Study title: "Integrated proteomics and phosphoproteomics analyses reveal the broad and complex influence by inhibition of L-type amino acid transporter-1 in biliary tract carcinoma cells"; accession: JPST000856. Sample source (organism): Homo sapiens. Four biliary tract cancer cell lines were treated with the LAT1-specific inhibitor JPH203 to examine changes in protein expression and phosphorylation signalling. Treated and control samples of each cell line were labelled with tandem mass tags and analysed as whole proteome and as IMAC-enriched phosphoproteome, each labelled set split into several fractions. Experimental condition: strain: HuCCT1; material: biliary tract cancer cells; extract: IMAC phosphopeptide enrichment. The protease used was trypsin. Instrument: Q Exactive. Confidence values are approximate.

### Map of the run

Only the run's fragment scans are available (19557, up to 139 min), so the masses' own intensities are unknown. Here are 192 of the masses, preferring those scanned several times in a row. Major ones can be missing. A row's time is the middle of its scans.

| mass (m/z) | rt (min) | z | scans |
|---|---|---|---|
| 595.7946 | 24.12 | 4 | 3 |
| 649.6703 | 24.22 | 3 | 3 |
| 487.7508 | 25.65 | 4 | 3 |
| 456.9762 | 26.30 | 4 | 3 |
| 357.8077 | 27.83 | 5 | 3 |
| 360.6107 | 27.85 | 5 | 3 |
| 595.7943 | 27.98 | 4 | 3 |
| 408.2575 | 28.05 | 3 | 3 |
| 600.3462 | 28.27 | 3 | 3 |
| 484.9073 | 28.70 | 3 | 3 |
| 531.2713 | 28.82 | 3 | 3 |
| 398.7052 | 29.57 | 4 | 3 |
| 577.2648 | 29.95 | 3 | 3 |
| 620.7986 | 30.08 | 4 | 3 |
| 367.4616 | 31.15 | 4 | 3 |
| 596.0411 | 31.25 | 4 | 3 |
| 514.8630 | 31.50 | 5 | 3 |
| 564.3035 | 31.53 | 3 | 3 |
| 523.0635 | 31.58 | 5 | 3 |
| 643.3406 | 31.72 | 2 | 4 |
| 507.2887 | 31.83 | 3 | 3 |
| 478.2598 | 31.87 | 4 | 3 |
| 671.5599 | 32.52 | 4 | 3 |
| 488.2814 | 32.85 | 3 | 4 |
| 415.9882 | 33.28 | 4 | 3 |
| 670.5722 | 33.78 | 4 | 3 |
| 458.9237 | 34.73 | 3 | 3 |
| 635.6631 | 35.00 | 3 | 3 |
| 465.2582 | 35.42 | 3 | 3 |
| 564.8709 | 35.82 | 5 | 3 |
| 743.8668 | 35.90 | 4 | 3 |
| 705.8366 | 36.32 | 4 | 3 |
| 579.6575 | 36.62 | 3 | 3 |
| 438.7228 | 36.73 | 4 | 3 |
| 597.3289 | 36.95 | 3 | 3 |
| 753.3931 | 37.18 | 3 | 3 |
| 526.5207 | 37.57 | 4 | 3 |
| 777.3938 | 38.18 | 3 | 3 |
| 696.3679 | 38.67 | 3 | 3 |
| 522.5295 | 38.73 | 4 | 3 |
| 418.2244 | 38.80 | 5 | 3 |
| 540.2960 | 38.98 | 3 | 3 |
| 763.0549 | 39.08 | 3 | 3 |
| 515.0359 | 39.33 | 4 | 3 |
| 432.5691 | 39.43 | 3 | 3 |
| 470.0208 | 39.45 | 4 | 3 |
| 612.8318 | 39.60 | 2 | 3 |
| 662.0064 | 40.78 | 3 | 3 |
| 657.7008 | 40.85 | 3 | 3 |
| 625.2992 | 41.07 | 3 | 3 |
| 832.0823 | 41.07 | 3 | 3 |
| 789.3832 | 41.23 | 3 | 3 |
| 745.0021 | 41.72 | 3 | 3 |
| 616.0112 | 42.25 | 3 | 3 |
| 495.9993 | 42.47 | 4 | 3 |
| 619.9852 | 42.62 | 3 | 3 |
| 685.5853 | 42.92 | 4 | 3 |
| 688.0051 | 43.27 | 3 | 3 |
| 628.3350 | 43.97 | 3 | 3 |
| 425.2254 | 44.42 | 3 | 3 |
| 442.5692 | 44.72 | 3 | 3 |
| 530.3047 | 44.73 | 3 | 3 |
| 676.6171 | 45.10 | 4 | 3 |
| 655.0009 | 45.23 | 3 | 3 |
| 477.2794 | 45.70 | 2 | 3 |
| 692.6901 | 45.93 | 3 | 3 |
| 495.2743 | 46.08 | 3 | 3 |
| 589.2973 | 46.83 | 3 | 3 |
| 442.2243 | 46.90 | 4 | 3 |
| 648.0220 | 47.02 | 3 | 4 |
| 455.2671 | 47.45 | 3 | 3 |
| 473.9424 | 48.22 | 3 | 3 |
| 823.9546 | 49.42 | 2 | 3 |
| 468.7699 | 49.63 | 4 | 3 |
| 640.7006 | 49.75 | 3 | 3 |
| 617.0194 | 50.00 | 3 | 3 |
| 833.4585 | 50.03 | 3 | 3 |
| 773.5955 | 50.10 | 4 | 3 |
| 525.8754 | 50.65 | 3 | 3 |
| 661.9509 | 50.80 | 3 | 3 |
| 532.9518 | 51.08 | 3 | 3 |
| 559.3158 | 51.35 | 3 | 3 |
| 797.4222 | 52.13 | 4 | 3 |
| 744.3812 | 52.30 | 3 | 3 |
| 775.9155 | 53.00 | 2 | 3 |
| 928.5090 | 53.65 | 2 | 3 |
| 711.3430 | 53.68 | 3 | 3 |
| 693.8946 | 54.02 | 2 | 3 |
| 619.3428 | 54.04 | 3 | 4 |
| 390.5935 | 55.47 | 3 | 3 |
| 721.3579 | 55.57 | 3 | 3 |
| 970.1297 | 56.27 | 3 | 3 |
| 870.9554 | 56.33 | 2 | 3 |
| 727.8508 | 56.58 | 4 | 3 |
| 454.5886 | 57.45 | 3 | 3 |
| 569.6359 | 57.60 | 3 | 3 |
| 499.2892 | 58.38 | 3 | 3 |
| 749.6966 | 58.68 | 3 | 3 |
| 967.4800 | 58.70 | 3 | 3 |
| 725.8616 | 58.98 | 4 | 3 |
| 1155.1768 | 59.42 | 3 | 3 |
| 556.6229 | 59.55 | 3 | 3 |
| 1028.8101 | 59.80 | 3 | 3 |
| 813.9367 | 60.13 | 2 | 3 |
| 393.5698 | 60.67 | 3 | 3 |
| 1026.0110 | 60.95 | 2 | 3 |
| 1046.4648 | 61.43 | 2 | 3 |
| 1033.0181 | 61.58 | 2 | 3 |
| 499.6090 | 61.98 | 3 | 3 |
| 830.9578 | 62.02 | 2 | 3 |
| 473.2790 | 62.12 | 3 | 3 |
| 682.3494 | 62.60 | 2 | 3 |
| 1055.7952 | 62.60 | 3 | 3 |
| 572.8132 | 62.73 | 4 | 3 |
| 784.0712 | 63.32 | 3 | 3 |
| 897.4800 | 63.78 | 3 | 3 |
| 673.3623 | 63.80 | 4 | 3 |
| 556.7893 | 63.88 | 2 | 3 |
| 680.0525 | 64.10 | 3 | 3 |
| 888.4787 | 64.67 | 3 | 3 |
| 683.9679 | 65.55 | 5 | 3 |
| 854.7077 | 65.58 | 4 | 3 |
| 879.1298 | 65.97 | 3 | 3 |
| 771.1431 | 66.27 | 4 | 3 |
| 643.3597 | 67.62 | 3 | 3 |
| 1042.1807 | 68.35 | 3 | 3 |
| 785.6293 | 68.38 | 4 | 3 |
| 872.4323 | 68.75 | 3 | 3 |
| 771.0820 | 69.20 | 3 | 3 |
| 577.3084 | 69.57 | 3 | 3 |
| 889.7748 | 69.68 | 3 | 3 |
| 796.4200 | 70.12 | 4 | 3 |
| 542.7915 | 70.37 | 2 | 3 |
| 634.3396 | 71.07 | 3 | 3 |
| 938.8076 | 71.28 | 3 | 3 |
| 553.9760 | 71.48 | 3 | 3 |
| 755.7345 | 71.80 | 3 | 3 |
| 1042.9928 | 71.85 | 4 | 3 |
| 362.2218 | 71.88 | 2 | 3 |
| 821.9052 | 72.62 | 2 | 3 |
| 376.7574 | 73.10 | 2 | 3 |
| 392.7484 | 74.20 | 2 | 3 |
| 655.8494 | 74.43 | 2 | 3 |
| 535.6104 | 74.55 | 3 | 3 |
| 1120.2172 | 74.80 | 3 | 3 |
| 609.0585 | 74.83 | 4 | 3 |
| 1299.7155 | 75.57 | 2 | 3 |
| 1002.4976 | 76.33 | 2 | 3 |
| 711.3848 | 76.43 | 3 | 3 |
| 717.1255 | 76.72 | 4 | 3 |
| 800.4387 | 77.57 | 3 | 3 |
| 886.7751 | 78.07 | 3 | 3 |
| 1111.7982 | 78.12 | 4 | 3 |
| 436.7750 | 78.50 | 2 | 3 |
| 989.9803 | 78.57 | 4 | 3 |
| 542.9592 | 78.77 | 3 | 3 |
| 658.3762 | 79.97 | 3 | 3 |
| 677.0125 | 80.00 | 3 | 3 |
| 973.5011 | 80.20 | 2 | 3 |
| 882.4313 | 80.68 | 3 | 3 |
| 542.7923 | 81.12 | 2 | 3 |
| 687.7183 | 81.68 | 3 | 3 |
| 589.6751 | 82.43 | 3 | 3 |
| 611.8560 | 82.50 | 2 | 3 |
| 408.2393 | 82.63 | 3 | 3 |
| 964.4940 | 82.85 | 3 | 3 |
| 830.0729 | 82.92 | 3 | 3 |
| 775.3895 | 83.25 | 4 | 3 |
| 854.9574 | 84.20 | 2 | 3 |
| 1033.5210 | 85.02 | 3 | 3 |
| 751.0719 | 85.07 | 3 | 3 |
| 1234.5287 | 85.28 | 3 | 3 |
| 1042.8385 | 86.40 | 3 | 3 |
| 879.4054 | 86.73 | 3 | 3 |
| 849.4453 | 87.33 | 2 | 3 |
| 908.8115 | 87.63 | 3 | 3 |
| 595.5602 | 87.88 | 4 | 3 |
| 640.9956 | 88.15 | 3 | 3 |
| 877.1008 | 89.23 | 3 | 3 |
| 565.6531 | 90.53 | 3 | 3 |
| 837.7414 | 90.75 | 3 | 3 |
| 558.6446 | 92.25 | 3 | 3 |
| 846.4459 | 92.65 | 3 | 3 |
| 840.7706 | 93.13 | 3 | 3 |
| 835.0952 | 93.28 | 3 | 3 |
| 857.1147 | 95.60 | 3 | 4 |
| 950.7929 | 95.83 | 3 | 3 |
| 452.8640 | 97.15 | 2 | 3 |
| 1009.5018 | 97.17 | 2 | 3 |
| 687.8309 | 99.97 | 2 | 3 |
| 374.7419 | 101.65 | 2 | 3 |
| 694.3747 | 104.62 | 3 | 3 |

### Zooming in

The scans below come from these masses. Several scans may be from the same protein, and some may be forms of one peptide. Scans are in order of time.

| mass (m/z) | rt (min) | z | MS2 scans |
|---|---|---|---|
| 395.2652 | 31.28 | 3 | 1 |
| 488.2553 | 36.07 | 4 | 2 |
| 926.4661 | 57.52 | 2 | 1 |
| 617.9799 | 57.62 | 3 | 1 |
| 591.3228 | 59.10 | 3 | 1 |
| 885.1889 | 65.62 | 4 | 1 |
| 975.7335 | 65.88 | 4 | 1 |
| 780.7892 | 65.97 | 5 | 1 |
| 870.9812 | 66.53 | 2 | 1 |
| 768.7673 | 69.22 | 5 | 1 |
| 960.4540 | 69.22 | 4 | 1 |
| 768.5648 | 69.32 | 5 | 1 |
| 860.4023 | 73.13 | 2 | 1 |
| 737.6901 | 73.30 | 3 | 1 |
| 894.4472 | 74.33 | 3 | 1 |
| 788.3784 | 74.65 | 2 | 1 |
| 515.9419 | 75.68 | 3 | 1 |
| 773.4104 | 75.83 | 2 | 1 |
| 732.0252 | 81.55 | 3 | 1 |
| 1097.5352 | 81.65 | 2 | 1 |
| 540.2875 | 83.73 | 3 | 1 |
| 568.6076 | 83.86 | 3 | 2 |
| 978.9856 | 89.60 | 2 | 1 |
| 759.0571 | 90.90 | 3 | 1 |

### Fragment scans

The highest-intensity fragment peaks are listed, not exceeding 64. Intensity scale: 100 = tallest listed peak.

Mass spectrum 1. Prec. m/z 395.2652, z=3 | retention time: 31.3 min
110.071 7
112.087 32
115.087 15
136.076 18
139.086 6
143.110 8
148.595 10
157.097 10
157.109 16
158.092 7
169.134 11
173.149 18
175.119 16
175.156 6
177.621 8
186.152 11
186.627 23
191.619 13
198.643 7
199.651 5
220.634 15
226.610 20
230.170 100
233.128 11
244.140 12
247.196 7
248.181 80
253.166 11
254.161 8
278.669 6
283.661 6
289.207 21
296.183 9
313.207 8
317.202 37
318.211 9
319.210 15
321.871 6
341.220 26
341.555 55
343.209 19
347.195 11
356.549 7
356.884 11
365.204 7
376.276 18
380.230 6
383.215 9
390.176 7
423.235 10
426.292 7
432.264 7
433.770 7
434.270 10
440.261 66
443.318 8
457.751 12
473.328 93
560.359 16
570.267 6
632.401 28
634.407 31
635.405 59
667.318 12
Ion assignments: no ion series assigned
Proposed sequence: no peptide assigned

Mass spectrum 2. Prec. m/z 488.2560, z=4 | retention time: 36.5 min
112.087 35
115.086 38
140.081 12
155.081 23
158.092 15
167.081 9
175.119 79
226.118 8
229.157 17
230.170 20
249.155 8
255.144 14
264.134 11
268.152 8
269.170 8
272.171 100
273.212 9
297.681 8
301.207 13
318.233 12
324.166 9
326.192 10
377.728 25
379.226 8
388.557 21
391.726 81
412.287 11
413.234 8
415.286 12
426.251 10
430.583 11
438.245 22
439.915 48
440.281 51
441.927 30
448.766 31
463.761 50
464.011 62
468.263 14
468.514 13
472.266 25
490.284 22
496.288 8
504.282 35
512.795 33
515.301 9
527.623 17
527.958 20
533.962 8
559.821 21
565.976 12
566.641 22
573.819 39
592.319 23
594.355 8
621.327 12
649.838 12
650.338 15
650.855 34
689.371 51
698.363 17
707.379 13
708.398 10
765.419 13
Ion assignments: 112.087 [R-NH3 immonium] | 155.081 [internal PG] | 158.092 [y1-NH3] | 175.119 [y1] | 226.118 [internal PQ] | 229.157 [b2++] | 230.170 [tag ion] | 255.144 [y2-NH3] | 268.152 [y5-H3PO4++] | 269.170 [b3-NH3++] | 272.171 [y2] | 273.212 [a1] | 297.681 [b4-NH3++] | 301.207 [b1] | 326.192 [b5-NH3++] | 388.557 [b10+++] | 391.726 [b7++] | 438.245 [y4-H3PO4] | 439.915 [b12+++] | 440.281 [b2-NH3] | 463.761 [precursor-H3PO4++++] | 464.011 [precursor-H3PO4++++ isotope] | 472.266 [b13+++] | 504.282 [b9++] | 573.819 [b10-NH3++] | 592.319 [y6-H3PO4] | 594.355 [b4-NH3] | 621.327 [y13-H3PO4++] | 649.838 [y14-H3PO4++] | 650.338 [y14-H3PO4++ isotope] | 650.855 [b12-NH3++] | 689.371 [y7-H3PO4] | 698.363 [y15-H3PO4++] | 708.398 [b6-NH3] | 765.419 [b7-NH3]
Proposed sequence: [TMT6plex]-ARPGGGGPQRPGPPS[Phospho]PR
Confidence: confident
Runners-up: none in contention

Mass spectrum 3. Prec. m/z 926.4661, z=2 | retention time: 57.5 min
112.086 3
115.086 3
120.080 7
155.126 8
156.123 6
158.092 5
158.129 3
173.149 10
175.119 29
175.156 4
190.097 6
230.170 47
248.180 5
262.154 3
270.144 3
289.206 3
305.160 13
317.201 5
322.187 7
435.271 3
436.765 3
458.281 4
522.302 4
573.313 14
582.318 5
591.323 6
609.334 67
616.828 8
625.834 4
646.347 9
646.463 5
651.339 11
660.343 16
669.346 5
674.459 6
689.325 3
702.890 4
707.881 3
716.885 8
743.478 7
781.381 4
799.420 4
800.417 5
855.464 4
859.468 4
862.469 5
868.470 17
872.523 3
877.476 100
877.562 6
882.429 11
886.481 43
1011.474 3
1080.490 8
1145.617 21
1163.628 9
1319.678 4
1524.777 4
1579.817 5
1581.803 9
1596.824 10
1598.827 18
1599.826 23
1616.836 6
Ion assignments: 112.086 [R-NH3 immonium] | 120.080 [F immonium] | 158.092 [y1-NH3] | 175.119 [y1] | 230.170 [tag ion] | 289.206 [a1] | 305.160 [y2-NH3] | 317.201 [b1] | 322.187 [y2] | 435.271 [y3] | 522.302 [y4] | 573.313 [b7-H3PO4++] | 591.323 [y5-H2O] | 609.334 [y5] | 616.828 [b8-H3PO4++] | 646.463 [a2] | 660.343 [b9-H3PO4++] | 674.459 [b2] | 716.885 [b10-H3PO4++] | 743.478 [b3-H3PO4] | 781.381 [y7] | 872.523 [b4-H3PO4] | 877.476 [precursor-H3PO4++] | 882.429 [y8] | 1011.474 [y9] | 1080.490 [y10-H3PO4] | 1145.617 [b7-H3PO4] | 1319.678 [b9-H3PO4]
Proposed sequence: [TMT6plex]-SK[TMT6plex]S[Phospho]ETGDSSIFR
Confidence: confident
Runners-up: none in contention

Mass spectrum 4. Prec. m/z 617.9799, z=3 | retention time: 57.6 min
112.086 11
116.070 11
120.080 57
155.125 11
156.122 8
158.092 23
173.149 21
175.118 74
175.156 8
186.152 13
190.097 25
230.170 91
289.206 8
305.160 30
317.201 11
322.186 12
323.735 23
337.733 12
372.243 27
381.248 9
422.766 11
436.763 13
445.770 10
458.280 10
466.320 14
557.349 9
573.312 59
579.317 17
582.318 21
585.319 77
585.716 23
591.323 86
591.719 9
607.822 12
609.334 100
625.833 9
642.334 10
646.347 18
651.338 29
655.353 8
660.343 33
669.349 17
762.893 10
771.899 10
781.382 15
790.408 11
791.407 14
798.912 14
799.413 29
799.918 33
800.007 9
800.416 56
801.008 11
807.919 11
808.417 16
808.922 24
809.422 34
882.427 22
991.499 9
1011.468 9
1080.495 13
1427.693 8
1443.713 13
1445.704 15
The same neutral mass as scan 3, at another charge and at about the same time. Recurring here: scan 3's b1, y1, y2, y5, y7, y8 and y9.
Ion assignments: 112.086 [R-NH3 immonium] | 120.080 [F immonium] | 158.092 [y1-NH3] | 175.118 [y1] | 230.170 [tag ion] | 289.206 [a1] | 305.160 [y2-NH3] | 317.201 [b1] | 322.186 [y2] | 337.733 [b2++] | 372.243 [b3-H3PO4++] | 436.763 [b4-H3PO4++] | 573.312 [b7-H3PO4++] | 585.319 [precursor-H3PO4+++] | 591.323 [y5-H2O] | 609.334 [y5] | 660.343 [b9-H3PO4++] | 781.382 [y7] | 882.427 [y8] | 1011.468 [y9] | 1080.495 [y10-H3PO4]
Proposed sequence: [TMT6plex]-SK[TMT6plex]S[Phospho]ETGDSSIFR
Confidence: confident
Runners-up: none in contention

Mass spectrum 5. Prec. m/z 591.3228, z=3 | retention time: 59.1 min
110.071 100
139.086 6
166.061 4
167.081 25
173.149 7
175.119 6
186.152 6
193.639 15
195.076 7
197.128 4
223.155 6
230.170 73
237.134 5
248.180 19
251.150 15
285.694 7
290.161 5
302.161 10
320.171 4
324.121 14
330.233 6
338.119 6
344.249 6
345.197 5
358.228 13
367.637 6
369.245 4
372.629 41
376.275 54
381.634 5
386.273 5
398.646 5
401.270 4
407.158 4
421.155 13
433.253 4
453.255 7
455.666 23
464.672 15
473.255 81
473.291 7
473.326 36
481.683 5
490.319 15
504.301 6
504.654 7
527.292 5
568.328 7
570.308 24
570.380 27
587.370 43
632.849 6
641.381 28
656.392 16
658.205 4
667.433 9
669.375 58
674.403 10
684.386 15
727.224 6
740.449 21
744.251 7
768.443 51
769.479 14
Ion assignments: 110.071 [H immonium] | 197.128 [internal PV] | 223.155 [internal HL-CO] | 230.170 [tag ion] | 237.134 [internal VH] | 251.150 [internal HL] | 330.233 [a1] | 358.228 [b1] | 376.275 [y1] | 433.253 [internal PVVH] | 453.255 [b6++] | 473.255 [b2] | 473.291 [y2-NH3] | 490.319 [y2] | 570.308 [b3] | 587.370 [y3] | 641.381 [a4] | 656.392 [y4-H3PO4] | 669.375 [b4] | 740.449 [a5] | 768.443 [b5] | 769.479 [y5-H3PO4]
Proposed sequence: [TMT6plex]-QDPVVHLS[Phospho]PNK[TMT6plex]
Confidence: confident
Runners-up: none in contention

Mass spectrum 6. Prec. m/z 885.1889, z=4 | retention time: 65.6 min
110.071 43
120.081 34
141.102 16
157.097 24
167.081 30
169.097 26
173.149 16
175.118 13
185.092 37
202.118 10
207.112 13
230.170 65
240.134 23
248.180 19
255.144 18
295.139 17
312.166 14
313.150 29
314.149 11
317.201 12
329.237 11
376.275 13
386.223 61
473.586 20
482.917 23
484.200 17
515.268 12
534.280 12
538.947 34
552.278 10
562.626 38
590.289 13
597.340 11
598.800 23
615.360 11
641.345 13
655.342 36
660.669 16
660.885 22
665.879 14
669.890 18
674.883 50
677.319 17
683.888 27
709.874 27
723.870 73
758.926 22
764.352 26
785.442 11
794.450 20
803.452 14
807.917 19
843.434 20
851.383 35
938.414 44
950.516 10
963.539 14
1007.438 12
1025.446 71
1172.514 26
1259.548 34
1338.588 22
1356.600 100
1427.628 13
Ion assignments: 110.071 [H immonium] | 120.081 [F immonium] | 141.102 [internal PA-CO] | 157.097 [internal PS-CO] | 167.081 [internal PS-H2O] | 169.097 [internal PA] | 175.118 [y1] | 185.092 [internal PS] | 230.170 [tag ion] | 240.134 [internal PAA] | 255.144 [y2-NH3] | 295.139 [internal PSQ-H2O] | 312.166 [y3-NH3] | 313.150 [internal PSQ] | 317.201 [b1] | 386.223 [b2-H3PO4] | 482.917 [b8+++] | 484.200 [b2] | 515.268 [b9+++] | 534.280 [b5++] | 538.947 [b10+++] | 552.278 [internal PAAPSQ] | 562.626 [b11+++] | 590.289 [y6] | 598.800 [b6++] | 655.342 [b7++] | 674.883 [b8-H3PO4++] | 677.319 [y7] | 723.870 [b8++] | 758.926 [b10-H3PO4++] | 764.352 [y8] | 794.450 [b11-H3PO4++] | 807.917 [b10++] | 843.434 [b11++] | 851.383 [y9] | 938.414 [y10] | 950.516 [b14-H3PO4++] | 963.539 [internal PK[TMT6plex]EELH] | 1007.438 [y11-H2O] | 1025.446 [y11] | 1172.514 [y12] | 1259.548 [y13] | 1338.588 [y14-H2O] | 1356.600 [y14] | 1427.628 [y15]
Proposed sequence: [TMT6plex]-SS[Phospho]PK[TMT6plex]EELHPAAPSQLAPSFSSSSSSSSGPR
Confidence: probable
Runners-up: none in contention

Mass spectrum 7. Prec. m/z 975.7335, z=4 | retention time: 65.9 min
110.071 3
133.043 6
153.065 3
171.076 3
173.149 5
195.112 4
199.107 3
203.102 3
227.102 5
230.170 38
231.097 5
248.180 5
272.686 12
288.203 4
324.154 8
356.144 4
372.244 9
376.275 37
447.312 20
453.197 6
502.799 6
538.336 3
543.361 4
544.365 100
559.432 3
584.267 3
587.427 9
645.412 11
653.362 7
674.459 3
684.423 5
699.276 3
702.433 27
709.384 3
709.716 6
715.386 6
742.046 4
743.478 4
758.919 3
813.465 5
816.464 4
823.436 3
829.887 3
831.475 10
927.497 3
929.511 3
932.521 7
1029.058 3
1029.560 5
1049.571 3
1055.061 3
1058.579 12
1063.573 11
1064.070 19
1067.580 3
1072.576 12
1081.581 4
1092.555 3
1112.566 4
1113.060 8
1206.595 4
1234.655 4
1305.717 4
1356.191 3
Ion assignments: 133.043 [C(cam) immonium] | 195.112 [internal PP] | 199.107 [internal TP] | 203.102 [internal TE-CO] | 227.102 [internal PE] | 230.170 [tag ion] | 231.097 [internal TE] | 272.686 [y3++] | 324.154 [internal PPE] | 356.144 [internal PEE] | 372.244 [b3-H3PO4++] | 376.275 [y1] | 447.312 [y2] | 453.197 [internal PPEE] | 502.799 [b5-H3PO4++] | 544.365 [y3] | 559.432 [a1] | 587.427 [b1] | 645.412 [y4] | 653.362 [b8-H3PO4++] | 674.459 [b2] | 684.423 [y5-H2O] | 702.433 [y5] | 743.478 [b3-H3PO4] | 813.465 [a3] | 816.464 [b11-H3PO4++] | 831.475 [y6] | 929.511 [b13-H3PO4++] | 932.521 [y7] | 1029.058 [b16-H3PO4++] | 1029.560 [b16-H3PO4++ isotope] | 1072.576 [b17-H3PO4++] | 1092.555 [y8] | 1112.566 [b17-H2O++] | 1113.060 [b17-NH3++] | 1206.595 [y10] | 1305.717 [b8-H3PO4]
Proposed sequence: [TMT6plex]-K[TMT6plex]SS[Phospho]FNVSDVARPEAAGSPPEEGGC[Carbamidomethyl]TEGTPAK[TMT6plex]
Confidence: probable
Runners-up: [TMT6plex]-K[TMT6plex]S[Phospho]SFNVSDVARPEAAGSPPEEGGC[Carbamidomethyl]TEGTPAK[TMT6plex] [unlikely]
These differ only in where the modification sits.

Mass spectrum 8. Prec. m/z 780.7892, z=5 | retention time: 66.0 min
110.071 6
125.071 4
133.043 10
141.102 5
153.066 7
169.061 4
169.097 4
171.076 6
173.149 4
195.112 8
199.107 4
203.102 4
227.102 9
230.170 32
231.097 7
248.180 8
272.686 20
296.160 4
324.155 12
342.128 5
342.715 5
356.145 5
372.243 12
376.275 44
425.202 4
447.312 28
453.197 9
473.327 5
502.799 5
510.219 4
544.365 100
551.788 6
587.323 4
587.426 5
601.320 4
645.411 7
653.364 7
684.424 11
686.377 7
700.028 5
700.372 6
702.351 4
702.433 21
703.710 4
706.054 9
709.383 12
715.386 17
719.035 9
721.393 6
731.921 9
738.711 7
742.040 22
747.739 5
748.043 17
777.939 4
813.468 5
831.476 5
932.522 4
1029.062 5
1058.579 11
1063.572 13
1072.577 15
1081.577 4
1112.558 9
The same neutral mass as scan 7, at another charge and at about the same time. Recurring here: scan 7's y1, y2, y3, y3++, y4, y5, y6 and y7.
Ion assignments: 133.043 [C(cam) immonium] | 141.102 [internal PA-CO] | 169.097 [internal PA] | 195.112 [internal PP] | 199.107 [internal TP] | 203.102 [internal TE-CO] | 227.102 [internal PE] | 230.170 [tag ion] | 231.097 [internal TE] | 272.686 [y3++] | 324.155 [internal PPE] | 342.715 [y5-H2O++] | 356.145 [internal PEE] | 372.243 [b3-H3PO4++] | 376.275 [y1] | 447.312 [y2] | 453.197 [internal PPEE] | 502.799 [b5-H3PO4++] | 510.219 [internal PPEEG] | 544.365 [y3] | 551.788 [b5++] | 587.426 [b1] | 601.320 [b6++] | 645.411 [y4] | 653.364 [b8-H3PO4++] | 684.424 [y5-H2O] | 700.028 [b15+++] | 702.351 [b8++] | 702.433 [y5] | 719.035 [b16+++] | 748.043 [b17+++] | 813.468 [a3] | 831.476 [y6] | 932.522 [y7] | 1029.062 [b16-H3PO4++] | 1072.577 [b17-H3PO4++] | 1112.558 [b17-H2O++]
Proposed sequence: [TMT6plex]-K[TMT6plex]SS[Phospho]FNVSDVARPEAAGSPPEEGGC[Carbamidomethyl]TEGTPAK[TMT6plex]
Confidence: possible
Runners-up: [TMT6plex]-K[TMT6plex]S[Phospho]SFNVSDVARPEAAGSPPEEGGC[Carbamidomethyl]TEGTPAK[TMT6plex] [possible]
These differ only in where the modification sits.

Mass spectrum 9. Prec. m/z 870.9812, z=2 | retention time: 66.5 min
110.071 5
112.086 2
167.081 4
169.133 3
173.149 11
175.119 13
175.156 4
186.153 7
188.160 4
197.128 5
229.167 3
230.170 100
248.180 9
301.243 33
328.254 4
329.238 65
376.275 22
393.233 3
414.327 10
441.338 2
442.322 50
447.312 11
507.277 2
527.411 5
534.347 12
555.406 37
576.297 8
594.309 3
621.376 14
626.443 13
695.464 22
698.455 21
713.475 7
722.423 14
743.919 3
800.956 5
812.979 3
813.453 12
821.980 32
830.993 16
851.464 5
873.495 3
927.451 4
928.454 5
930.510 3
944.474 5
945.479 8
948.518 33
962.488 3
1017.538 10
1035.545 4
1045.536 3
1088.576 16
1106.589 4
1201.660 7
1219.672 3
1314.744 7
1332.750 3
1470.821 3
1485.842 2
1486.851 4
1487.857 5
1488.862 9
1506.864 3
Ion assignments: 230.170 [tag ion] | 301.243 [a1] | 329.238 [b1] | 376.275 [y1] | 414.327 [a2] | 442.322 [b2] | 447.312 [y2] | 527.411 [a3] | 534.347 [y3] | 555.406 [b3] | 621.376 [y4] | 626.443 [b4] | 695.464 [b5-H3PO4] | 722.423 [y5] | 851.464 [y6] | 930.510 [y7-H2O] | 948.518 [y7] | 1017.538 [y8-H3PO4] | 1088.576 [y9-H3PO4] | 1201.660 [y10-H3PO4] | 1314.744 [y11-H3PO4]
Proposed sequence: [TMT6plex]-VILAS[Phospho]PETSSAK[TMT6plex]
Confidence: confident
Runners-up: none in contention

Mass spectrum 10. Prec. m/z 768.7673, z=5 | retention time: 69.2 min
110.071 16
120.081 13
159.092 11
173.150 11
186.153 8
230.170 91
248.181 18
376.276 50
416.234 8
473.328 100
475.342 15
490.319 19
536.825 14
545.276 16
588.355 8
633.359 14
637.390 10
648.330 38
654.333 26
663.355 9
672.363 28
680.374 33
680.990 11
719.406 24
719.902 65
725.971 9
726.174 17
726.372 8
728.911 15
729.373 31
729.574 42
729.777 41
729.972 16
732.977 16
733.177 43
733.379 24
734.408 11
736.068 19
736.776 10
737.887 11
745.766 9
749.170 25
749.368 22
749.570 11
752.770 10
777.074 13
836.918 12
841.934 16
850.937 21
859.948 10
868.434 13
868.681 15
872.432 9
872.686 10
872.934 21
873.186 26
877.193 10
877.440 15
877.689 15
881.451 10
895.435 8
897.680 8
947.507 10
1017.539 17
Ion assignments: 159.092 [W immonium] | 230.170 [tag ion] | 376.276 [y1] | 416.234 [b2] | 473.328 [y2] | 536.825 [b6++] | 545.276 [b3] | 633.359 [y3] | 672.363 [b9-H3PO4++] | 680.374 [y9++] | 680.990 [y14+++] | 728.911 [b10-H3PO4++] | 729.373 [y10-NH3++] | 734.408 [y4] | 737.887 [y10++] | 836.918 [y12-H3PO4++] | 850.937 [b12-H3PO4++] | 1017.539 [y6]
Proposed sequence: [TMT6plex]-GEELGK[TMT6plex]SS[Phospho]DLEDNRS[Phospho]EDSVRPWTC[Carbamidomethyl]PK[TMT6plex] isolated at M+1
Confidence: possible
Runners-up: [TMT6plex]-GEELGK[TMT6plex]S[Phospho]SDLEDNRS[Phospho]EDSVRPWTC[Carbamidomethyl]PK[TMT6plex] isolated at M+1 [possible]
These differ only in where the modification sits.

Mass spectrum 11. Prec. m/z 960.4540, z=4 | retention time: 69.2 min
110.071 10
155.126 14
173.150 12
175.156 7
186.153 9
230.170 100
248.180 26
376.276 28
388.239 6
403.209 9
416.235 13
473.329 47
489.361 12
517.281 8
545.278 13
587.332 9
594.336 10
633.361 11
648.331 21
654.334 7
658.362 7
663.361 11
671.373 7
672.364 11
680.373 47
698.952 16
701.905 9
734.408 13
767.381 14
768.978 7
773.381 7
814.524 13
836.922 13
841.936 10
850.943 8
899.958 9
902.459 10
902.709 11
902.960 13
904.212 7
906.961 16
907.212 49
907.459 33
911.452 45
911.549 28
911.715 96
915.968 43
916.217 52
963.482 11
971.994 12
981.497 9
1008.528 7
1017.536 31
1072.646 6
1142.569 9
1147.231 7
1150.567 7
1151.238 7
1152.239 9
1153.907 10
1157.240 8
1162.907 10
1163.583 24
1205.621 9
Ion assignments: 230.170 [tag ion] | 376.276 [y1] | 388.239 [a2] | 416.235 [b2] | 473.329 [y2] | 517.281 [a3] | 545.278 [b3] | 633.361 [y3] | 658.362 [b4] | 671.373 [y9-H2O++] | 672.364 [b9-H3PO4++] | 680.373 [y9++] | 734.408 [y4] | 836.922 [y12-H3PO4++] | 850.943 [b12-H3PO4++] | 971.994 [y14-H3PO4++] | 1017.536 [y6] | 1072.646 [b6] | 1150.567 [y17-H3PO4++]
Proposed sequence: [TMT6plex]-GEELGK[TMT6plex]S[Phospho]SDLEDNRS[Phospho]EDSVRPWTC[Carbamidomethyl]PK[TMT6plex]
Confidence: unlikely
Runners-up: [TMT6plex]-GEELGK[TMT6plex]SS[Phospho]DLEDNRS[Phospho]EDSVRPWTC[Carbamidomethyl]PK[TMT6plex] [unlikely]; [TMT6plex]-GEELGK[TMT6plex]S[Phospho]SDLEDNRSEDS[Phospho]VRPWTC[Carbamidomethyl]PK[TMT6plex] [unlikely]; [TMT6plex]-GEELGK[TMT6plex]SS[Phospho]DLEDNRSEDS[Phospho]VRPWTC[Carbamidomethyl]PK[TMT6plex] [unlikely]
These differ only in where the modification sits.

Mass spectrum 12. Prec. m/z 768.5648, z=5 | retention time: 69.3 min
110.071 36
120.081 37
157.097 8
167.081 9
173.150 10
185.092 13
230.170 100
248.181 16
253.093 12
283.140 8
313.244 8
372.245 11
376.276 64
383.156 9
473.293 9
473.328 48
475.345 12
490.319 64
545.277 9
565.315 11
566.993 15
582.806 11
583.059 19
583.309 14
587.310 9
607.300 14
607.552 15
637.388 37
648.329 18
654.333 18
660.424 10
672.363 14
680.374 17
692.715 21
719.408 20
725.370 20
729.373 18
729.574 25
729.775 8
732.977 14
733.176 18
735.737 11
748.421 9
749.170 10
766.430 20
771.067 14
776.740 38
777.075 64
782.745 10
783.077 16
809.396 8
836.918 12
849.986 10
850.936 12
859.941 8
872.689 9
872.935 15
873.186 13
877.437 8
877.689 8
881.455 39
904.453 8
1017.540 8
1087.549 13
Ion assignments: 230.170 [tag ion] | 376.276 [y1] | 473.328 [y2] | 545.277 [b3] | 672.363 [b9-H3PO4++] | 680.374 [y9++] | 729.373 [y10-NH3++] | 836.918 [y12-H3PO4++] | 850.936 [b12-H3PO4++] | 1017.540 [y6]
Proposed sequence: [TMT6plex]-GEELGK[TMT6plex]S[Phospho]SDLEDNRS[Phospho]EDSVRPWTC[Carbamidomethyl]PK[TMT6plex]
Confidence: possible
Runners-up: [TMT6plex]-GEELGK[TMT6plex]SS[Phospho]DLEDNRS[Phospho]EDSVRPWTC[Carbamidomethyl]PK[TMT6plex] [unlikely]; [TMT6plex]-GEELGK[TMT6plex]S[Phospho]SDLEDNRSEDS[Phospho]VRPWTC[Carbamidomethyl]PK[TMT6plex] [unlikely]
These differ only in where the modification sits.

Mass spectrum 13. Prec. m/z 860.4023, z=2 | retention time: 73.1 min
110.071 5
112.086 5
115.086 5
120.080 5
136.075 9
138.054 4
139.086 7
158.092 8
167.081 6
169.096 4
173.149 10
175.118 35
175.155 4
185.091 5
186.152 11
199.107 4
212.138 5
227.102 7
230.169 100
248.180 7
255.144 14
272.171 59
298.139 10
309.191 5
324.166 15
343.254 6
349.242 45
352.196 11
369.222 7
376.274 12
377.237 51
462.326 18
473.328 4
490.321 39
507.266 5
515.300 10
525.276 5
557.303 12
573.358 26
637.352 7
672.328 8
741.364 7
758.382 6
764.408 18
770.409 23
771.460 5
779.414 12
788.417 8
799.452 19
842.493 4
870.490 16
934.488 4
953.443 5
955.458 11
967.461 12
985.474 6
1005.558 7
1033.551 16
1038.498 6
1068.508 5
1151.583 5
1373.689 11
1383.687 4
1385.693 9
Ion assignments: 112.086 [R-NH3 immonium] | 120.080 [F immonium] | 136.075 [Y immonium] | 158.092 [y1-NH3] | 175.118 [y1] | 230.169 [tag ion] | 255.144 [y2-NH3] | 272.171 [y2] | 298.139 [internal PEA] | 349.242 [a1] | 377.237 [b1] | 462.326 [a2] | 490.321 [b2] | 525.276 [y5-H3PO4] | 573.358 [b3-CH4SO] | 637.352 [b3] | 799.452 [b5-CH4SO] | 870.490 [b6-CH4SO] | 934.488 [b6] | 985.474 [y9-H3PO4] | 1033.551 [b7-CH4SO]
Proposed sequence: [TMT6plex]-FLM[Oxidation]PEAYPSS[Phospho]PR
Confidence: probable
Runners-up: [TMT6plex]-FLM[Oxidation]PEAYPS[Phospho]SPR [unlikely]
These differ only in where the modification sits.

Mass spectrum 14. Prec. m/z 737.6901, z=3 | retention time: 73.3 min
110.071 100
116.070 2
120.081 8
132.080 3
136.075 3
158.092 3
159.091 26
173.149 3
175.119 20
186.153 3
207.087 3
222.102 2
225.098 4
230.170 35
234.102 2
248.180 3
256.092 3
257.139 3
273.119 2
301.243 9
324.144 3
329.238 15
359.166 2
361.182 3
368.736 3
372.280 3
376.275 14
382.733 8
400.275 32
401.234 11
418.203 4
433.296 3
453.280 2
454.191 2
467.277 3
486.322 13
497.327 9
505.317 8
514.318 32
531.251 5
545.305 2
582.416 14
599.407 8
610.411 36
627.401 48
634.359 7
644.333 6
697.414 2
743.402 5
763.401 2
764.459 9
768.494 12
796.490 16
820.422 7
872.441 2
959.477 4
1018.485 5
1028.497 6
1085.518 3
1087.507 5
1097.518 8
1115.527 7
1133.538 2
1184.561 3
Ion assignments: 110.071 [H immonium] | 158.092 [y1-NH3] | 159.091 [W immonium] | 175.119 [y1] | 230.170 [tag ion] | 273.119 [y2-NH3] | 301.243 [a1] | 324.144 [internal WH] | 329.238 [b1] | 361.182 [y3] | 372.280 [a2] | 400.275 [b2] | 467.277 [b6++] | 497.327 [b3] | 531.251 [y5-CH4SO] | 545.305 [b8-H3PO4++] | 582.416 [a4] | 610.411 [b4] | 644.333 [y6-CH4SO] | 743.402 [y7-CH4SO] | 768.494 [a5] | 796.490 [b5] | 872.441 [y8-CH4SO] | 959.477 [y9-CH4SO]
Proposed sequence: [TMT6plex]-VAPLWHS[Phospho]SSEVISM[Oxidation]ADR isolated at M+1
Confidence: possible
Runners-up: [TMT6plex]-VAPLWHSS[Phospho]SEVISM[Oxidation]ADR isolated at M+1 [unlikely]; [TMT6plex]-VAPLWHSSSEVIS[Phospho]M[Oxidation]ADR isolated at M+1 [unlikely]; [TMT6plex]-VAPLWHSSS[Phospho]EVISM[Oxidation]ADR isolated at M+1 [unlikely]
These differ only in where the modification sits.

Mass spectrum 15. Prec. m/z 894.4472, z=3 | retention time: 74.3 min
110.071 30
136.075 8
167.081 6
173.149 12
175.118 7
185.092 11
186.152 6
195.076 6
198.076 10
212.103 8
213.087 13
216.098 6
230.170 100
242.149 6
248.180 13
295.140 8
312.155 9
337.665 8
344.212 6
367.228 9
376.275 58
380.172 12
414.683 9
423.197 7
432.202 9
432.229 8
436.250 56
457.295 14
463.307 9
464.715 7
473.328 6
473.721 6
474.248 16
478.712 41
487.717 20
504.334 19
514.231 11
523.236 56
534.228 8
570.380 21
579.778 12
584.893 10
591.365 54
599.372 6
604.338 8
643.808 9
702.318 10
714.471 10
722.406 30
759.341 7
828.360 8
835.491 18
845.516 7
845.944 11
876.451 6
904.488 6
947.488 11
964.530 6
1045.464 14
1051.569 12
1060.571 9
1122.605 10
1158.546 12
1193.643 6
Ion assignments: 110.071 [H immonium] | 216.098 [internal SQ] | 230.170 [tag ion] | 242.149 [internal LQ] | 367.228 [b1] | 376.275 [y1] | 380.172 [b5++] | 414.683 [b6-H2O++] | 436.250 [b2-H3PO4] | 474.248 [b8-H3PO4++] | 478.712 [b7-H2O++] | 487.717 [b7++] | 504.334 [y2] | 514.231 [b8-H2O++] | 523.236 [b8++] | 534.228 [b2] | 579.778 [b9++] | 591.365 [y3] | 604.338 [b4-H3PO4] | 643.808 [b10++] | 702.318 [b4] | 722.406 [y4] | 759.341 [b5] | 828.360 [b6-H2O] | 835.491 [y5] | 845.944 [y14-NH3++] | 876.451 [b7-H3PO4] | 947.488 [b8-H3PO4] | 964.530 [y6] | 1045.464 [b8] | 1051.569 [y7] | 1060.571 [b9-H3PO4] | 1122.605 [y8] | 1158.546 [b9] | 1193.643 [y9]
Proposed sequence: [TMT6plex]-HS[Phospho]PAGSQALQTTAASELMSQK[TMT6plex]
Confidence: confident
Runners-up: none in contention

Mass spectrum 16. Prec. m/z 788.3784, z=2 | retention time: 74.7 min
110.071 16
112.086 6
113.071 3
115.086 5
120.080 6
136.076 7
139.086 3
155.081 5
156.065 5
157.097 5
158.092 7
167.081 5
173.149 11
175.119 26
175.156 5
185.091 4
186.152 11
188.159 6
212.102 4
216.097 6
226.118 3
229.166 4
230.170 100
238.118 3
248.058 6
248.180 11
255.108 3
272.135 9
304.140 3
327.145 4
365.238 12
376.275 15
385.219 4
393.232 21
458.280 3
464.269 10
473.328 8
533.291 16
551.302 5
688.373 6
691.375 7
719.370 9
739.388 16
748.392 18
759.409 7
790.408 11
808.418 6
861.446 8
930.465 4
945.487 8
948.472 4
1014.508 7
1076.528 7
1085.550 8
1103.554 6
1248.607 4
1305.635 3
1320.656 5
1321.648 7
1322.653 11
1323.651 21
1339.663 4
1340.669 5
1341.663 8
Ion assignments: 112.086 [R-NH3 immonium] | 136.076 [Y immonium] | 158.092 [y1-NH3] | 175.119 [y1] | 230.170 [tag ion] | 272.135 [y2-NH3] | 365.238 [a1] | 385.219 [y3-NH3] | 393.232 [b1] | 464.269 [b2] | 533.291 [b3-H3PO4] | 688.373 [y6] | 719.370 [b4-H3PO4] | 739.388 [precursor-H3PO4++] | 759.409 [y7] | 790.408 [b5-H3PO4] | 861.446 [b6-H3PO4] | 945.487 [y8] | 948.472 [b7-H3PO4] | 1014.508 [y9-H3PO4] | 1076.528 [b8-H3PO4] | 1085.550 [y10-H3PO4]
Proposed sequence: [TMT6plex]-YAS[Phospho]WAASQINR
Confidence: confident
Runners-up: none in contention

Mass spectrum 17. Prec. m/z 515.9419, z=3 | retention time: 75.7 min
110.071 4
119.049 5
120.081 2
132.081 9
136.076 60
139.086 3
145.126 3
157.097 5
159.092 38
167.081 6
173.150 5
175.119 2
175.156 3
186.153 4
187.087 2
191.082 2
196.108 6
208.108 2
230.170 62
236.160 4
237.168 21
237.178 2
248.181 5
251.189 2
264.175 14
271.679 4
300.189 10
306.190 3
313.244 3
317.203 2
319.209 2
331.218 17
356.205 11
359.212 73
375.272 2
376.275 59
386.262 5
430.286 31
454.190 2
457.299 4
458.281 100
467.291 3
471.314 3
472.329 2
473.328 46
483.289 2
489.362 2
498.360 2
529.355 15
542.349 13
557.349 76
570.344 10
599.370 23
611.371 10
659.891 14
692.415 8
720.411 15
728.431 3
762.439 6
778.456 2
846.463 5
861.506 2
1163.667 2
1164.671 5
Ion assignments: 136.076 [Y immonium] | 159.092 [W immonium] | 230.170 [tag ion] | 237.168 [y2++] | 271.679 [y3-H3PO4++] | 331.218 [a1] | 359.212 [b1] | 376.275 [y1] | 430.286 [a2] | 458.281 [b2] | 473.328 [y2] | 529.355 [a3] | 542.349 [y3-H3PO4] | 557.349 [b3] | 692.415 [a4] | 720.411 [b4] | 728.431 [y4-H3PO4]
Proposed sequence: [TMT6plex]-EVVYWS[Phospho]PK[TMT6plex]
Confidence: confident
Runners-up: none in contention

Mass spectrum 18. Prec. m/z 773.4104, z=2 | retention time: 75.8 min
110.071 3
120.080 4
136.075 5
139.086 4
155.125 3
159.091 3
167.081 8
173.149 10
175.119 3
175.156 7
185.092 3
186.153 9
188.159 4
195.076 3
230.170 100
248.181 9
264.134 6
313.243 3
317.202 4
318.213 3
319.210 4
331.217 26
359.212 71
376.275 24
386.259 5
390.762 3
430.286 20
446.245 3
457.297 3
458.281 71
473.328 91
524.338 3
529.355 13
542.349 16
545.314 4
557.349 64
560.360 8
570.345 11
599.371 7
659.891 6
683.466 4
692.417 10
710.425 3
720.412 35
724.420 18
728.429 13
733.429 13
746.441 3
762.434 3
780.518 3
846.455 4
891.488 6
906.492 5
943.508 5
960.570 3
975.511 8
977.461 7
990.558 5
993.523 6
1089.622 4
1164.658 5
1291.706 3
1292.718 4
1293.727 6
The same neutral mass as scan 17, in a different charge state and at about the same time. Shared peaks include that scan's b1, b2, b3, b4, y1 and y2.
Ion assignments: 136.075 [Y immonium] | 159.091 [W immonium] | 230.170 [tag ion] | 331.217 [a1] | 359.212 [b1] | 376.275 [y1] | 430.286 [a2] | 446.245 [y5-H3PO4++] | 458.281 [b2] | 473.328 [y2] | 529.355 [a3] | 542.349 [y3-H3PO4] | 545.314 [y7-H3PO4++] | 557.349 [b3] | 692.417 [a4] | 720.412 [b4] | 724.420 [precursor-H3PO4++] | 728.429 [y4-H3PO4] | 891.488 [y5-H3PO4] | 906.492 [b5] | 975.511 [b6-H3PO4] | 990.558 [y6-H3PO4] | 1089.622 [y7-H3PO4]
Proposed sequence: [TMT6plex]-EVVYWS[Phospho]PK[TMT6plex]
Confidence: confident
Runners-up: none in contention

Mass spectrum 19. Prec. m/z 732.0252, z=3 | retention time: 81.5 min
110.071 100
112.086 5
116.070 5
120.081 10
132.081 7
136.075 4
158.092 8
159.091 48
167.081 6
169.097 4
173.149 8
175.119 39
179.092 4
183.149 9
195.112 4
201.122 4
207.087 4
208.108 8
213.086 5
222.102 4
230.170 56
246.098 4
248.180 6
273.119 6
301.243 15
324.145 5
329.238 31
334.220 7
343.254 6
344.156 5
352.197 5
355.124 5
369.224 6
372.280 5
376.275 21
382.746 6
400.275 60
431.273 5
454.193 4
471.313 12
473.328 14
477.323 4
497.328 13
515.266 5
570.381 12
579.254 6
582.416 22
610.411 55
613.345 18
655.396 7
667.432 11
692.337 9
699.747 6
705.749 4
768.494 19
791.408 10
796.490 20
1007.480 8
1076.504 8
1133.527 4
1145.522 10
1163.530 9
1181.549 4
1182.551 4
Ion assignments: 110.071 [H immonium] | 112.086 [R-NH3 immonium] | 158.092 [y1-NH3] | 159.091 [W immonium] | 169.097 [internal AP] | 175.119 [y1] | 201.122 [internal IS] | 230.170 [tag ion] | 273.119 [y2-NH3] | 301.243 [a1] | 324.145 [internal WH] | 329.238 [b1] | 344.156 [y3-NH3] | 372.280 [a2] | 400.275 [b2] | 497.328 [b3] | 579.254 [y5] | 582.416 [a4] | 610.411 [b4] | 692.337 [y6] | 768.494 [a5] | 791.408 [y7] | 796.490 [b5] | 1007.480 [y9] | 1076.504 [y10-H3PO4] | 1163.530 [y11-H3PO4]
Proposed sequence: [TMT6plex]-VAPLWHSS[Phospho]SEVISMADR
Confidence: likely
Runners-up: [TMT6plex]-VAPLWHS[Phospho]SSEVISMADR [unlikely]
These differ only in where the modification sits.

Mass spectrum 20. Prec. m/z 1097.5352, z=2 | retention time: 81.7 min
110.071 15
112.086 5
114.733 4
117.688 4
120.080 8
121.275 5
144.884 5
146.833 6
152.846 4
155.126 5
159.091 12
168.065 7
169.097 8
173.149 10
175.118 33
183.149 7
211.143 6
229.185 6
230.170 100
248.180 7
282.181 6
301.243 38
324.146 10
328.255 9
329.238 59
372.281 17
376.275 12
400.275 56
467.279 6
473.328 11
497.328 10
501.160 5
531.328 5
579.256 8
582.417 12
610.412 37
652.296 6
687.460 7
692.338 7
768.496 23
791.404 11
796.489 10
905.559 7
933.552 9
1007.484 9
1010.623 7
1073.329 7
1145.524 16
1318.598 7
Ion assignments: 110.071 [H immonium] | 112.086 [R-NH3 immonium] | 159.091 [W immonium] | 169.097 [internal AP] | 175.118 [y1] | 183.149 [internal PL-CO] | 211.143 [internal PL] | 230.170 [tag ion] | 282.181 [internal APL] | 301.243 [a1] | 324.146 [internal WH] | 329.238 [b1] | 372.281 [a2] | 400.275 [b2] | 497.328 [b3] | 579.256 [y5] | 582.417 [a4] | 610.412 [b4] | 692.338 [y6] | 768.496 [a5] | 791.404 [y7] | 796.489 [b5] | 905.559 [a6] | 933.552 [b6] | 1007.484 [y9]
Proposed sequence: [TMT6plex]-VAPLWHSS[Phospho]SEVISMADR
Confidence: possible
Runners-up: [TMT6plex]-VAPLWHS[Phospho]SSEVISMADR [possible]
These differ only in where the modification sits.

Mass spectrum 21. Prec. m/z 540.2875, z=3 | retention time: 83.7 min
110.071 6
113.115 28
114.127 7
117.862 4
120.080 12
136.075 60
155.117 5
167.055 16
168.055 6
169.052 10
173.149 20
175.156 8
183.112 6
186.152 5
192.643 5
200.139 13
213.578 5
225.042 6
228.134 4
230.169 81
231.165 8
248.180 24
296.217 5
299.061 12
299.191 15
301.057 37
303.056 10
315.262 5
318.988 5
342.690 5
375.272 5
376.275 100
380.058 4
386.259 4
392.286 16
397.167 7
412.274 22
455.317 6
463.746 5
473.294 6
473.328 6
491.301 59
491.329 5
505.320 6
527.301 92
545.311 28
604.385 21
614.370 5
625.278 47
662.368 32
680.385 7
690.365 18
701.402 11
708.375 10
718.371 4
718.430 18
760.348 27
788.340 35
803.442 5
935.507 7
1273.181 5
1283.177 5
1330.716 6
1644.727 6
Ion assignments: 136.075 [Y immonium] | 200.139 [internal LN-CO] | 228.134 [internal LN] | 230.169 [tag ion] | 376.275 [y1] | 397.167 [b1] | 412.274 [b2-H3PO4] | 473.294 [y2-H2O] | 491.301 [y2] | 527.301 [b3-H3PO4] | 604.385 [y3] | 625.278 [b3] | 690.365 [b4-H3PO4] | 701.402 [y4-NH3] | 718.430 [y4] | 760.348 [a4] | 788.340 [b4] | 803.442 [b5-H3PO4]
Proposed sequence: [TMT6plex]-S[Phospho]LDYLNLDK[TMT6plex]
Confidence: confident
Runners-up: none in contention

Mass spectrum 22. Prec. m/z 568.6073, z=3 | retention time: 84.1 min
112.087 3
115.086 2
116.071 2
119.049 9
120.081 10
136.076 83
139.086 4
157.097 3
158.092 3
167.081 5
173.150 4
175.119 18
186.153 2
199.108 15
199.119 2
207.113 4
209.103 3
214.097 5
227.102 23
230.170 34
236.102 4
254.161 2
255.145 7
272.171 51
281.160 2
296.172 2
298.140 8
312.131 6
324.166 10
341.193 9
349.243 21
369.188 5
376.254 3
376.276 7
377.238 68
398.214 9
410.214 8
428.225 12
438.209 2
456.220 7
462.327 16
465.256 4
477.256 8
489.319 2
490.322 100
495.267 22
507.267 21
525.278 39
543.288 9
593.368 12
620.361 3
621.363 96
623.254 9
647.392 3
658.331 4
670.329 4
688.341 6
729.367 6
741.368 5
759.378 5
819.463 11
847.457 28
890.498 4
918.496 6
Relative to scan 13, this peptide measures about 15.99 Da lighter. Shared peaks include that scan's b1, b2, y1 and y2. Moved by the same mass: that scan's b3 to 621.363, b6 to 918.496.
Ion assignments: 112.087 [R-NH3 immonium] | 120.081 [F immonium] | 136.076 [Y immonium] | 158.092 [y1-NH3] | 175.119 [y1] | 199.108 [internal PE-CO] | 227.102 [internal PE] | 230.170 [tag ion] | 254.161 [y2-H2O] | 255.145 [y2-NH3] | 272.171 [y2] | 298.140 [internal PEA] | 312.131 [y5++] | 341.193 [y3-H3PO4] | 349.243 [a1] | 377.238 [b1] | 428.225 [y4-H3PO4] | 462.327 [a2] | 490.322 [b2] | 525.278 [y5-H3PO4] | 593.368 [a3] | 621.363 [b3] | 623.254 [y5] | 688.341 [y6-H3PO4] | 759.378 [y7-H3PO4] | 819.463 [a5] | 847.457 [b5] | 890.498 [a6] | 918.496 [b6]
Proposed sequence: [TMT6plex]-FLMPEAYPSS[Phospho]PR
Confidence: confident
Runners-up: none in contention

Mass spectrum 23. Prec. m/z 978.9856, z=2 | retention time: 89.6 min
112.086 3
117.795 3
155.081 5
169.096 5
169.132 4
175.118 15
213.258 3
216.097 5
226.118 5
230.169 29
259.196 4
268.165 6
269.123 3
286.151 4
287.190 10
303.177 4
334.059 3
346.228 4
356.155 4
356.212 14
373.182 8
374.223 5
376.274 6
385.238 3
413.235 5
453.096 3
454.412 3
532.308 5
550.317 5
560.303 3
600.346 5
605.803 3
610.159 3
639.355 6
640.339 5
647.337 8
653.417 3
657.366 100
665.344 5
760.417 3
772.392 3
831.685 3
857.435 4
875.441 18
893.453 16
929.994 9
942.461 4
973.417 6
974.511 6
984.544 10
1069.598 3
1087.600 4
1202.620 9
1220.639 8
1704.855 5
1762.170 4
Ion assignments: 112.086 [R-NH3 immonium] | 155.081 [internal GP] | 175.118 [y1] | 216.097 [internal SQ] | 230.169 [tag ion] | 259.196 [a1] | 268.165 [internal GPI] | 286.151 [y2-NH3] | 287.190 [b1] | 303.177 [y2] | 356.212 [b2-H3PO4] | 373.182 [y3-NH3] | 413.235 [b3-H3PO4] | 560.303 [b4-H3PO4] | 600.346 [y5] | 639.355 [y6-H2O] | 640.339 [y6-NH3] | 647.337 [b5-H3PO4] | 657.366 [y6] | 760.417 [b6-H3PO4] | 772.392 [y7] | 875.441 [b7-H3PO4] | 929.994 [precursor-H3PO4++] | 973.417 [b7] | 974.511 [b8-H3PO4] | 984.544 [y9] | 1087.600 [b9-H3PO4] | 1202.620 [b10-H3PO4]
Proposed sequence: [TMT6plex]-GS[Phospho]GFSLDVIDGPISQR
Confidence: probable
Runners-up: [TMT6plex]-GSGFS[Phospho]LDVIDGPISQR [unlikely]
These differ only in where the modification sits.

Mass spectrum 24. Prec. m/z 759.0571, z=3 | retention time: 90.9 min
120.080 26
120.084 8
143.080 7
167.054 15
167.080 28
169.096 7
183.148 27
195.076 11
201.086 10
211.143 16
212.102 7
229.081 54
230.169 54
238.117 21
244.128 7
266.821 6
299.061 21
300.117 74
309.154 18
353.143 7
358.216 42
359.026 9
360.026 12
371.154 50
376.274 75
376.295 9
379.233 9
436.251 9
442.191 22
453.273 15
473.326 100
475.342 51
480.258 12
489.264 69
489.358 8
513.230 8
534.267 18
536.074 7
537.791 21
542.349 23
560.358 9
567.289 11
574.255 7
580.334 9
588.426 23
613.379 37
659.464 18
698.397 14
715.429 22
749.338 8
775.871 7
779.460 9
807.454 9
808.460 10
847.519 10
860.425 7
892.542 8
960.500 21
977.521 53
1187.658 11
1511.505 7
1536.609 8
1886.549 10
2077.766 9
Ion assignments: 120.080 [F immonium] | 230.169 [tag ion] | 358.216 [b4++] | 376.274 [y1] | 473.326 [y2] | 480.258 [b6-H2O++] | 489.264 [b6++] | 537.791 [b7++] | 542.349 [y3-H3PO4] | 613.379 [y4-H3PO4] | 698.397 [b4-NH3] | 715.429 [b4] | 960.500 [b6-NH3] | 977.521 [b6] | 1187.658 [b8]
Proposed sequence: [TMT6plex]-RTLDFDPLLS[Phospho]PAS[Phospho]PK[TMT6plex]
Confidence: confident
Runners-up: none in contention

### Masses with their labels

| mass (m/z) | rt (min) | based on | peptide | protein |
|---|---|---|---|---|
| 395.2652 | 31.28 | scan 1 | not assigned | - |
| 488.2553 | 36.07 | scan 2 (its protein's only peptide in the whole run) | [TMT6plex]-ARPGGGGPQRPGPPS[Phospho]PR | TAF4 (rests on one peptide) |
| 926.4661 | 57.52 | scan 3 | [TMT6plex]-SK[TMT6plex]S[Phospho]ETGDSSIFR | SIPA1L1 |
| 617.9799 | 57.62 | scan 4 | [TMT6plex]-SK[TMT6plex]S[Phospho]ETGDSSIFR | SIPA1L1 |
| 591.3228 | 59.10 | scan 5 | [TMT6plex]-QDPVVHLS[Phospho]PNK[TMT6plex] | SIPA1L1 |
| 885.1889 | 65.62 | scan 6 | [TMT6plex]-SS[Phospho]PK[TMT6plex]EELHPAAPSQLAPSFSSSSSSSSGPR | SIPA1L1 |
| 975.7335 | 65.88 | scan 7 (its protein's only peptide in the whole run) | [TMT6plex]-K[TMT6plex]SS[Phospho]FNVSDVARPEAAGSPPEEGGC[Carbamidomethyl]TEGTPAK[TMT6plex] (site uncertain) | ARHGAP45 (rests on one peptide) |
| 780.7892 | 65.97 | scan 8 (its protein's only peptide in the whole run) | [TMT6plex]-K[TMT6plex]SS[Phospho]FNVSDVARPEAAGSPPEEGGC[Carbamidomethyl]TEGTPAK[TMT6plex] (site uncertain) | ARHGAP45 (rests on one peptide) |
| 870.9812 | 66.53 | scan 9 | [TMT6plex]-VILAS[Phospho]PETSSAK[TMT6plex] | NR2C2 |
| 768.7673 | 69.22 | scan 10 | [TMT6plex]-GEELGK[TMT6plex]SS[Phospho]DLEDNRS[Phospho]EDSVRPWTC[Carbamidomethyl]PK[TMT6plex] isolated at M+1 (site uncertain) | SIPA1L1 |
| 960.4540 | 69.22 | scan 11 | [TMT6plex]-GEELGK[TMT6plex]S[Phospho]SDLEDNRS[Phospho]EDSVRPWTC[Carbamidomethyl]PK[TMT6plex] (site uncertain) | SIPA1L1 |
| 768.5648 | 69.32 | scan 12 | [TMT6plex]-GEELGK[TMT6plex]S[Phospho]SDLEDNRS[Phospho]EDSVRPWTC[Carbamidomethyl]PK[TMT6plex] (site uncertain) | SIPA1L1 |
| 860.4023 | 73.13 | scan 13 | [TMT6plex]-FLM[Oxidation]PEAYPSS[Phospho]PR (site uncertain) | SIPA1L1 |
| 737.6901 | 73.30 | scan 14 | [TMT6plex]-VAPLWHS[Phospho]SSEVISM[Oxidation]ADR isolated at M+1 (site uncertain) | SIPA1L1 |
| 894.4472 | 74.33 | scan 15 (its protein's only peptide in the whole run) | [TMT6plex]-HS[Phospho]PAGSQALQTTAASELMSQK[TMT6plex] | NFXL1 (rests on one peptide) |
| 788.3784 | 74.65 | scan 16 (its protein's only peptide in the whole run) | [TMT6plex]-YAS[Phospho]WAASQINR | EMC2 (rests on one peptide) |
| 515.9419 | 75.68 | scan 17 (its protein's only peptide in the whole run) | [TMT6plex]-EVVYWS[Phospho]PK[TMT6plex] | SGMS1 (rests on one peptide) |
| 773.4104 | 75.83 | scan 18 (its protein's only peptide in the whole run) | [TMT6plex]-EVVYWS[Phospho]PK[TMT6plex] | SGMS1 (rests on one peptide) |
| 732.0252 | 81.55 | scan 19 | [TMT6plex]-VAPLWHSS[Phospho]SEVISMADR (site uncertain) | SIPA1L1 |
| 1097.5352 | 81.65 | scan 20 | [TMT6plex]-VAPLWHSS[Phospho]SEVISMADR (site uncertain) | SIPA1L1 |
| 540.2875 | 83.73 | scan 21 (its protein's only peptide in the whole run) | [TMT6plex]-S[Phospho]LDYLNLDK[TMT6plex] | MACIR (rests on one peptide) |
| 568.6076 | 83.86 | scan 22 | [TMT6plex]-FLMPEAYPSS[Phospho]PR | SIPA1L1 |
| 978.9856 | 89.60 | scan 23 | [TMT6plex]-GS[Phospho]GFSLDVIDGPISQR (site uncertain) | SIPA1L1 |
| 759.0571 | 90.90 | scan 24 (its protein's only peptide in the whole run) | [TMT6plex]-RTLDFDPLLS[Phospho]PAS[Phospho]PK[TMT6plex] | AKIRIN2 (rests on one peptide) |

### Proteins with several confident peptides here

- Scans 3, 4, 5, 6, 10, 11, 12, 13, 14, 19, 20, 22 and 23: 7 peptides of Signal-induced proliferation-associated 1-like protein 1 (SIPA1L1, O43166). These scans cover residues 153-164, 254-269, 286-297, 304-329, 1263-1273, 1359-1375 and 1442-1471 of its 1804 residues.